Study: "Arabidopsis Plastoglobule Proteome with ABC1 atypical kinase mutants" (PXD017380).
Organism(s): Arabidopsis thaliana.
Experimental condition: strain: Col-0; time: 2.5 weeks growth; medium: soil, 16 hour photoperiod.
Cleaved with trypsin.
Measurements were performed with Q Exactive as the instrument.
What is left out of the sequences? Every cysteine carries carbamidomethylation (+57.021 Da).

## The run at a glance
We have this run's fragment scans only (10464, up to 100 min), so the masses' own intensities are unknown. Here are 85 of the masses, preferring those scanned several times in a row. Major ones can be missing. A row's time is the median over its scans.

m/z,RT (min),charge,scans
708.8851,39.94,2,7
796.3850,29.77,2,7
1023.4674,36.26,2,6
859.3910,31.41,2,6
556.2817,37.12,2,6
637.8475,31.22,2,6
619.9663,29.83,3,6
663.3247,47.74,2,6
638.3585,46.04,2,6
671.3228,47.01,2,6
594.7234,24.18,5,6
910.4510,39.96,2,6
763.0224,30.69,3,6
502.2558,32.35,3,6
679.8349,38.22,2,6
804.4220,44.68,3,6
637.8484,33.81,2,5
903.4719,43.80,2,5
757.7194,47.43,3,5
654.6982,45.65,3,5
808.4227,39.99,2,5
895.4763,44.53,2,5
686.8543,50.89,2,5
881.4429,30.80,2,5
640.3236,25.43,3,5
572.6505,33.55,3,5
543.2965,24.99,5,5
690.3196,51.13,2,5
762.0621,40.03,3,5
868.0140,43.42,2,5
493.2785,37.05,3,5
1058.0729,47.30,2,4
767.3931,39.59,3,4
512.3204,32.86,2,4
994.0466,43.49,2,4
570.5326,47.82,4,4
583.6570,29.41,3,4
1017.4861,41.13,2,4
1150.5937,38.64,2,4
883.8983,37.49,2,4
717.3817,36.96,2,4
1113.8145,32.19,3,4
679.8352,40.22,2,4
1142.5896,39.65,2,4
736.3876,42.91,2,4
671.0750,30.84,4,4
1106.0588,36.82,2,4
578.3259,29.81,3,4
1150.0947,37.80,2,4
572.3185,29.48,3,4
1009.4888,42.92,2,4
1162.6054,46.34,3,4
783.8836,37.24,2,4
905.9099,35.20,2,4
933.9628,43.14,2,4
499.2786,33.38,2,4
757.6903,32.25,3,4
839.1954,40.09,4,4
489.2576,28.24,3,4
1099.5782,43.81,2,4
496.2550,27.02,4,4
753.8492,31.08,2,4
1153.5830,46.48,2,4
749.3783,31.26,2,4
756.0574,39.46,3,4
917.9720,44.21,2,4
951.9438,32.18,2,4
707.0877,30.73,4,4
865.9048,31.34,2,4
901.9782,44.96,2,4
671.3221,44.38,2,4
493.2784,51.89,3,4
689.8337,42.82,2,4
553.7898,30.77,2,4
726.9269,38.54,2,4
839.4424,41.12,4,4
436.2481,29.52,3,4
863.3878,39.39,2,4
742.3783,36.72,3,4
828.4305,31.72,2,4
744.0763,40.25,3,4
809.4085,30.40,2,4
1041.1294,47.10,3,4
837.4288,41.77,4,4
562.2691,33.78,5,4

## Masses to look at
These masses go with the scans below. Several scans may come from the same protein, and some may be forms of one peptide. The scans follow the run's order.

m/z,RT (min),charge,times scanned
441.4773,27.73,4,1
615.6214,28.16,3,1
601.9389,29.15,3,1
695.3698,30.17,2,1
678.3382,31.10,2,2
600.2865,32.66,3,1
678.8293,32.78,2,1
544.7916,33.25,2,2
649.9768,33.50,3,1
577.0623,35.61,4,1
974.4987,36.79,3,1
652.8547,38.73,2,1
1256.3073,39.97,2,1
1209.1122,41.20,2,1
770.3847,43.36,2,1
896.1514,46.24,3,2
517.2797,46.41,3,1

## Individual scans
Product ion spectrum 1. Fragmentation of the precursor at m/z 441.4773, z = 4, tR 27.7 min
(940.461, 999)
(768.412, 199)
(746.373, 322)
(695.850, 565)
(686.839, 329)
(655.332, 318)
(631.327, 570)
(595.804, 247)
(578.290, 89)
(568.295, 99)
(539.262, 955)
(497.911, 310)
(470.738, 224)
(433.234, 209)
Fragment ions:
y4: 568.295
y5: 655.332
y6: 768.412
y8: 940.461
y8^2+: 470.738
y9^2+: 539.262
y10^2+: 595.804
y11^2+: 631.327
y12^2+: 695.850
y13^2+: 746.373
y13^3+: 497.911
y12-H2O^2+: 686.839
Sequence: SIATEALHGDISQHQR
Confidence: very high
Source protein: DEAD-box ATP-dependent RNA helicase 3, chloroplastic (RH3, Q8L7S8)

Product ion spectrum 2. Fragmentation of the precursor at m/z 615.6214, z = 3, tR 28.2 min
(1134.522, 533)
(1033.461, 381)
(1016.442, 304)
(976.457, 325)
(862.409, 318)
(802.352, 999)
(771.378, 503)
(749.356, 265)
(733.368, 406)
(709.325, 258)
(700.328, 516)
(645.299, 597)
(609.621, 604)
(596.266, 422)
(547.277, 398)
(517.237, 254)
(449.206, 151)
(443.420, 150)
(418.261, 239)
Fragment ions:
y4: 547.277
y5: 733.368
y6: 862.409
y7: 976.457
y8: 1033.461
y8^2+: 517.237
y9: 1134.522
y12^2+: 709.325
y14^2+: 802.352
y8-NH3: 1016.442
y12-H2O^2+: 700.328
b6-H2O: 596.266
p-H2O^3+: 609.621
Sequence: QLGEEGPTGNEWEDRK
Confidence: very high
Source protein: DNA-directed RNA polymerase subunit beta' (rpoC1, P56763)

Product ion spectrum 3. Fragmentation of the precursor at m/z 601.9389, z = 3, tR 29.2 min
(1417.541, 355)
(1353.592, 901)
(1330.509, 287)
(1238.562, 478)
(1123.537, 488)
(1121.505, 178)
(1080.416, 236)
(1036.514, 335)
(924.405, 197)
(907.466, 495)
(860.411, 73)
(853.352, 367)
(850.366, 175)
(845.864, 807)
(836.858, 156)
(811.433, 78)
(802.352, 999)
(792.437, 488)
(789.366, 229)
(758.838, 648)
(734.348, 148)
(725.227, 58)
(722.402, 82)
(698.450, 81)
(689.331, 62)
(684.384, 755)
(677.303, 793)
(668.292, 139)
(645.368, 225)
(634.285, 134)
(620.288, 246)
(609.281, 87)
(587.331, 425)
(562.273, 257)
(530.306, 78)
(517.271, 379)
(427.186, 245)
Fragment ions:
y4: 517.271
y5: 645.368
y6: 792.437
y7: 907.466
y8: 1036.514
y9: 1123.537
y9^2+: 562.273
y10: 1238.562
y11: 1353.592
y11^2+: 677.303
y12^2+: 758.838
y13^2+: 802.352
y14^2+: 845.864
y11-H2O^2+: 668.292
y14-H2O^2+: 836.858
Sequence: LSSYDDSEDFKQDVR
Confidence: very high
Source protein: hypothetical protein (AT9943_LOCUS14067, A0A7G2ESL0)

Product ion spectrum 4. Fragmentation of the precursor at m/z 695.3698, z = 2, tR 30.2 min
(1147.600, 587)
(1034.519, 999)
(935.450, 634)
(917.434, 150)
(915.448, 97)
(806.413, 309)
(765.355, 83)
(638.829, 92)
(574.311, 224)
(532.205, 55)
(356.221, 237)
Fragment ions: -
Sequence: no reliable match

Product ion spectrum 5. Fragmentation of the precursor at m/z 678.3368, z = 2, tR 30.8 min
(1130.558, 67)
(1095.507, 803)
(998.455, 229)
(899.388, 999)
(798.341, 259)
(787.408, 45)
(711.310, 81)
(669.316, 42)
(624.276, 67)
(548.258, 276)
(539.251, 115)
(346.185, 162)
Fragment ions:
y3: 346.185
y5: 624.276
y6: 711.310
y7: 798.341
y8: 899.388
y9: 998.455
y10: 1095.507
y10^2+: 548.258
y10-H2O^2+: 539.251
Sequence: FIPVTSSYDGNR
Confidence: very high
Source protein: Thylakoid membrane protein TERC, chloroplastic (TERC, F4JZG9)

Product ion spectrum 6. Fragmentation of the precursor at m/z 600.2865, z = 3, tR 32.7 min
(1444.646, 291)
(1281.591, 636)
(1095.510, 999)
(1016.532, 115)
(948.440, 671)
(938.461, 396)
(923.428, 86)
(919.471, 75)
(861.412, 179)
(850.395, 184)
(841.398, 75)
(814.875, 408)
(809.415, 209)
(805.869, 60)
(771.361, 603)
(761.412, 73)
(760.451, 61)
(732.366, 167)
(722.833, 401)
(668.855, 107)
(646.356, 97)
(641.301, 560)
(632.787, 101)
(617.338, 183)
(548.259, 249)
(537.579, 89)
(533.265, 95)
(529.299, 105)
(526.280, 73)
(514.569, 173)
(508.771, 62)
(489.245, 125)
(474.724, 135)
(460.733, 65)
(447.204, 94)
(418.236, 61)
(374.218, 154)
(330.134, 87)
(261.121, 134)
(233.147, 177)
Fragment ions:
y3: 374.218
y4: 489.245
y5: 617.338
y6: 732.366
y7: 861.412
y8: 948.440
y8^2+: 474.724
y9: 1095.510
y9^2+: 548.259
y10: 1281.591
y10^2+: 641.301
y11: 1444.646
y11^2+: 722.833
y12^2+: 771.361
y13^2+: 814.875
y14^2+: 850.395
y10-NH3^2+: 632.787
y13-H2O^2+: 805.869
y14-H2O^2+: 841.398
int PYW: 447.204
Sequence: VASPYWFSEDKDQAR
Confidence: very high
Source protein: ABC transporter D family member 2, chloroplastic (ABCC2, Q6NLC1)

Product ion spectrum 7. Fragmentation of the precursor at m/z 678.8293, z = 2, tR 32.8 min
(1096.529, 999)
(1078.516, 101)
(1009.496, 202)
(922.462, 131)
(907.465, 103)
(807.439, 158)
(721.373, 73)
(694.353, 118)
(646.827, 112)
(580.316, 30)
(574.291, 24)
Fragment ions:
y4: 580.316
y5: 694.353
y6: 807.439
y7: 922.462
y8: 1009.496
y9: 1096.529
y9-H2O: 1078.516
p-CH4SO^2+: 646.827
Sequence: LM(+15.99)SSDINELYR
Confidence: very high
Source protein: DNA-directed RNA polymerase subunit beta' (rpoC1, P56763)

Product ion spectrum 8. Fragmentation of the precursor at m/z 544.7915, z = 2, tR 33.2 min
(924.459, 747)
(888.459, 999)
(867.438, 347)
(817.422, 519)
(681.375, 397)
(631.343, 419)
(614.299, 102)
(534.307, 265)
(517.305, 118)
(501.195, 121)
Fragment ions:
y4: 517.305
y5: 631.343
y6: 817.422
y7: 888.459
b8-H2O: 924.459
Sequence: SLAWNELQK
Confidence: very high
Source protein: hypothetical protein (AT9943_LOCUS10295, A0A7G2EIX0)

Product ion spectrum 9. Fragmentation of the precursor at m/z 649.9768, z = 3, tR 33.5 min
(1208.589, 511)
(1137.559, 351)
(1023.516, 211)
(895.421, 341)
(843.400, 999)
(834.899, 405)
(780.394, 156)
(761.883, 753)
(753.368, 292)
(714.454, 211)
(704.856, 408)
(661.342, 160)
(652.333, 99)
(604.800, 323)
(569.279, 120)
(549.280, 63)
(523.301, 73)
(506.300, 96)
Fragment ions:
y5: 652.333
y6: 780.394
y7: 895.421
y8: 1023.516
y9: 1137.559
y9^2+: 569.279
y10: 1208.589
y10^2+: 604.800
y11^2+: 661.342
y12^2+: 704.856
y13^2+: 761.883
y14^2+: 843.400
y13-NH3^2+: 753.368
y14-NH3^2+: 834.899
Sequence: DFYNSLANKDQEQFTK
Confidence: very high
Source protein: ABC transporter D family member 2, chloroplastic (ABCC2, Q6NLC1)

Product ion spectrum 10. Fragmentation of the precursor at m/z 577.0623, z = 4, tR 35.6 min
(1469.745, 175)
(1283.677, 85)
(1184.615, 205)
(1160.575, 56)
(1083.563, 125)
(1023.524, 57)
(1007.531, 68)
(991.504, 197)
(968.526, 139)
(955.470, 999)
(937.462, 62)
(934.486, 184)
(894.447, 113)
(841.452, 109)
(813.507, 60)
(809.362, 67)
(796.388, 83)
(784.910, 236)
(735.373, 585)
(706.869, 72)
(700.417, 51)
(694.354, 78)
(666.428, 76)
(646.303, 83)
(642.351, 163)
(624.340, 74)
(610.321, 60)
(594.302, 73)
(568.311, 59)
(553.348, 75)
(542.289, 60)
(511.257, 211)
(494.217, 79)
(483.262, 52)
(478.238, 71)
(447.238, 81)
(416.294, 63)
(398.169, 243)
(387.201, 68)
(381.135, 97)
Fragment ions:
y3: 447.238
y4: 594.302
y7: 955.470
y7^2+: 478.238
y8: 1083.563
y8^2+: 542.289
y9: 1184.615
y10: 1283.677
y10^2+: 642.351
y11^2+: 706.869
y12: 1469.745
y12^2+: 735.373
y13^2+: 784.910
y14^2+: 841.452
y16^2+: 934.486
y17^2+: 991.504
b6: 624.340
y7-H2O: 937.462
int PNGE: 398.169
int PNGEIV: 610.321
int PYTFH: 646.303
int PYTFHY: 809.362
Sequence: IIPNGEIVGEVTKPYTFHYK
Confidence: low
Competing matches: ILPNGEIVGEVTKPYTFHYK (low)
These differ only by I and L, which have the same mass.
Source protein: DNA-directed RNA polymerase subunit beta' (rpoC1, P56763)

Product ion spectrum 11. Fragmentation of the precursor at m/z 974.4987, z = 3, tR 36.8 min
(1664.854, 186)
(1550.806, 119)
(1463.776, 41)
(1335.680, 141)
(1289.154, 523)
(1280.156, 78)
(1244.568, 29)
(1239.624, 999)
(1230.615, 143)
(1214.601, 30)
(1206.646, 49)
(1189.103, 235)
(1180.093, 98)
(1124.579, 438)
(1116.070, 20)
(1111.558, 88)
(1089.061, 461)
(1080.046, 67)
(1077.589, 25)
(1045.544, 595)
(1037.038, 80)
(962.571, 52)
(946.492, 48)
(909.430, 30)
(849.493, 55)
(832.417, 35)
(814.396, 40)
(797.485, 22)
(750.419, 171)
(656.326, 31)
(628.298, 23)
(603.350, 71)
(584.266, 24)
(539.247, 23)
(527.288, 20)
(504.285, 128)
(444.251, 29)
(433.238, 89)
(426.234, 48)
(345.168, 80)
Fragment ions:
y5: 433.238
y6: 504.285
y7: 603.350
y8: 750.419
y9: 849.493
y10: 962.571
y11: 1077.589
y12: 1206.646
y13: 1335.680
y14: 1463.776
y15: 1550.806
y16: 1664.854
y18^2+: 946.492
y20^2+: 1045.544
y21^2+: 1089.061
y22^2+: 1124.579
y23^2+: 1189.103
y24^2+: 1239.624
y25^2+: 1289.154
b5: 444.251
b9: 832.417
y20-NH3^2+: 1037.038
y21-H2O^2+: 1080.046
y22-NH3^2+: 1116.070
y23-H2O^2+: 1180.093
y24-H2O^2+: 1230.615
y25-H2O^2+: 1280.156
b5-H2O: 426.234
b6-H2O: 527.288
b7-H2O: 656.326
b9-H2O: 814.396
Sequence: ASSVVTEASPTNLNSKEEDLVFVAGATGK
Confidence: very high
Source protein: Protein TIC 62, chloroplastic (TIC62, Q8H0U5)

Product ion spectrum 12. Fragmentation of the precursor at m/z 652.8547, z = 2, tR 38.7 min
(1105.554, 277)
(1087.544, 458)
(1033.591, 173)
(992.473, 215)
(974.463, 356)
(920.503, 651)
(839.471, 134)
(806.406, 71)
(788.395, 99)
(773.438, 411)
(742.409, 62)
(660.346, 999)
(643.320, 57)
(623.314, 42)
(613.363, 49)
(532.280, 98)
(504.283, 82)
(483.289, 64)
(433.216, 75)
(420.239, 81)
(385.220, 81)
Fragment ions:
y5: 660.346
y6: 773.438
y7: 920.503
y8: 1033.591
b5: 532.280
b7: 742.409
y5-NH3: 643.320
a5: 504.283
Sequence: GDVLFLPQRPY
Confidence: very high
Source protein: ABC transporter D family member 2, chloroplastic (ABCC2, Q6NLC1)

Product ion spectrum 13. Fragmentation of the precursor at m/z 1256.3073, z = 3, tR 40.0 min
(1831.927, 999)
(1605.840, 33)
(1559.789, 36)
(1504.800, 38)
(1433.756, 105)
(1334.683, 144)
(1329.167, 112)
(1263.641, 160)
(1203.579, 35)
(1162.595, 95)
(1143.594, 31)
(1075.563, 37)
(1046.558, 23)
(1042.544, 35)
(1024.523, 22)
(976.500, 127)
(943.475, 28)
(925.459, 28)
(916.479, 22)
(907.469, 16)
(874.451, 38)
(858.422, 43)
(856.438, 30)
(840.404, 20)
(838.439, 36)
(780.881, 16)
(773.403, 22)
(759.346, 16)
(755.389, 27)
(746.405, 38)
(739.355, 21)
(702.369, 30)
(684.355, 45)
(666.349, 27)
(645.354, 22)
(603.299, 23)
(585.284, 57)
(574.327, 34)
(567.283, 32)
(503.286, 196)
Fragment ions:
y5: 503.286
y6: 574.327
y7: 645.354
y8: 746.405
y10: 976.500
y11: 1075.563
y12: 1162.595
y13: 1263.641
y14: 1334.683
y15: 1433.756
y16: 1504.800
y17: 1605.840
y19: 1831.927
y19^2+: 916.479
b6: 603.299
b7: 702.369
b8: 773.403
b9: 874.451
y9-NH3: 858.422
y19-H2O^2+: 907.469
b6-H2O: 585.284
b7-H2O: 684.355
b8-H2O: 755.389
b9-H2O: 856.438
b10-H2O: 943.475
b11-H2O: 1042.544
b12-H2O: 1143.594
b16-H2O: 1559.789
Sequence: TVTETAVATSVTETSVATSVPETAVATSVTETAAPATSK
Confidence: high
Source protein: Protein TIC 62, chloroplastic (TIC62, Q8H0U5)

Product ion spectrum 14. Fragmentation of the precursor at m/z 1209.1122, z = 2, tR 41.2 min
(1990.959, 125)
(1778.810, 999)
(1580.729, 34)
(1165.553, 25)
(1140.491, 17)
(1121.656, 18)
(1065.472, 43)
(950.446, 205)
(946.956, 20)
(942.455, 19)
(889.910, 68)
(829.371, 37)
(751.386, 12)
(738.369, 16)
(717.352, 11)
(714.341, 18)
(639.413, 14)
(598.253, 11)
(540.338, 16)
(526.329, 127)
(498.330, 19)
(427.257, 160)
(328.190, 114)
Fragment ions:
y6: 738.369
y8: 950.446
y9: 1065.472
y14: 1580.729
y16: 1778.810
y16^2+: 889.910
y18: 1990.959
b3: 328.190
b4: 427.257
b5: 526.329
b6: 639.413
a5: 498.330
Sequence: DVLVVIPTSSNQVDPDFVESEK
Confidence: high
Source protein: Bifunctional aspartokinase/homoserine dehydrogenase 1, chloroplastic (AKHSDH1, Q9SA18)

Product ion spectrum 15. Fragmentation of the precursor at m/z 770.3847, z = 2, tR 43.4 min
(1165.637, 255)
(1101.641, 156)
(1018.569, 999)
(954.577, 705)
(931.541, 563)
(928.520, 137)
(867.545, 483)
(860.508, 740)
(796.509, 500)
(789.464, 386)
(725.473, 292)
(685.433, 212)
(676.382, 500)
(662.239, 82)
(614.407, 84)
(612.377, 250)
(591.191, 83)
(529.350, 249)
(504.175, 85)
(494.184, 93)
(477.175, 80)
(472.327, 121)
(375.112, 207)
Fragment ions:
y4: 472.327
y5: 529.350
y6: 676.382
y7: 789.464
y8: 860.508
y9: 931.541
y10: 1018.569
y11: 1165.637
b4: 375.112
y8-CH4SO: 796.509
y9-CH4SO: 867.545
y10-CH4SO: 954.577
y11-CH4SO: 1101.641
b5-H2O: 504.175
b7-H2O: 662.239
Sequence: DGSDFSAAIM(+15.99)GALLR
Confidence: high
Source protein: Bifunctional aspartokinase/homoserine dehydrogenase 2, chloroplastic (AKHSDH2, O81852)

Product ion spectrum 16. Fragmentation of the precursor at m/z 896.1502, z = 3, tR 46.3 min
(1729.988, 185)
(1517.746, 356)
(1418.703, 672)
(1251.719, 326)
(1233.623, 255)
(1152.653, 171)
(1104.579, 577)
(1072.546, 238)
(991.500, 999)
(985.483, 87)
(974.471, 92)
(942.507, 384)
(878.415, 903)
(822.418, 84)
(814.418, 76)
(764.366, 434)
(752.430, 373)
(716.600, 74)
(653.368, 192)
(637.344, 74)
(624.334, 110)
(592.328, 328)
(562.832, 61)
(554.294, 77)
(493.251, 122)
Fragment ions: -
Sequence: unidentified

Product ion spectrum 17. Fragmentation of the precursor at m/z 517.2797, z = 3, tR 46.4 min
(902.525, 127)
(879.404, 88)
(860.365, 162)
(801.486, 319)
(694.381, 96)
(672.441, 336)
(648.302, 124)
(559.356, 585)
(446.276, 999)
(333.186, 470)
Fragment ions:
y3: 333.186
y4: 446.276
y5: 559.356
y6: 672.441
y7: 801.486
y8: 902.525
b6: 648.302
b8-H2O: 860.365
Sequence: SAFDNLTELLIASR
Confidence: high
Source protein: ABC transporter D family member 2, chloroplastic (ABCC2, Q6NLC1)

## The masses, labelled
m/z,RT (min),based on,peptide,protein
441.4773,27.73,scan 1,SIATEALHGDISQHQR,RH3
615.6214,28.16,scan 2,QLGEEGPTGNEWEDRK,rpoC1
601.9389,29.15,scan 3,LSSYDDSEDFKQDVR,hypothetical protein (A0A7G2ESL0)
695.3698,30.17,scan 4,not assigned,-
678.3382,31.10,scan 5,FIPVTSSYDGNR,TERC
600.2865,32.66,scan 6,VASPYWFSEDKDQAR,ABCC2
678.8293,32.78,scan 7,LM(+15.99)SSDINELYR,rpoC1
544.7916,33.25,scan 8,SLAWNELQK,hypothetical protein (A0A7G2EIX0)
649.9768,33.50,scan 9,DFYNSLANKDQEQFTK,ABCC2
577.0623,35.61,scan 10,IIPNGEIVGEVTKPYTFHYK (I or L uncertain),rpoC1
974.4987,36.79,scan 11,ASSVVTEASPTNLNSKEEDLVFVAGATGK,TIC62
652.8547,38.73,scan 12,GDVLFLPQRPY,ABCC2
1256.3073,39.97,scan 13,TVTETAVATSVTETSVATSVPETAVATSVTETAAPATSK,TIC62
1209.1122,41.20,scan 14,DVLVVIPTSSNQVDPDFVESEK,AKHSDH1
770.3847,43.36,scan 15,DGSDFSAAIM(+15.99)GALLR,AKHSDH2
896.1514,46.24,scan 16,not assigned,-
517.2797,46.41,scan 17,SAFDNLTELLIASR,ABCC2

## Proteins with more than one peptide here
- Scans 2, 7 and 10: 3 peptides of DNA-directed RNA polymerase subunit beta' (rpoC1, P56763). These scans cover residues 27-46, 221-236 and 287-297 of its 680 residues.
- Scans 6, 9, 12 and 17: 4 peptides of ABC transporter D family member 2, chloroplastic (ABCC2, Q6NLC1). These scans cover residues 71-85, 111-126, 298-311 and 513-523 of its 706 residues.
- Scans 11 and 13: 2 peptides of Protein TIC 62, chloroplastic (TIC62, Q8H0U5). These scans cover residues 64-92 and 491-529 of its 641 residues.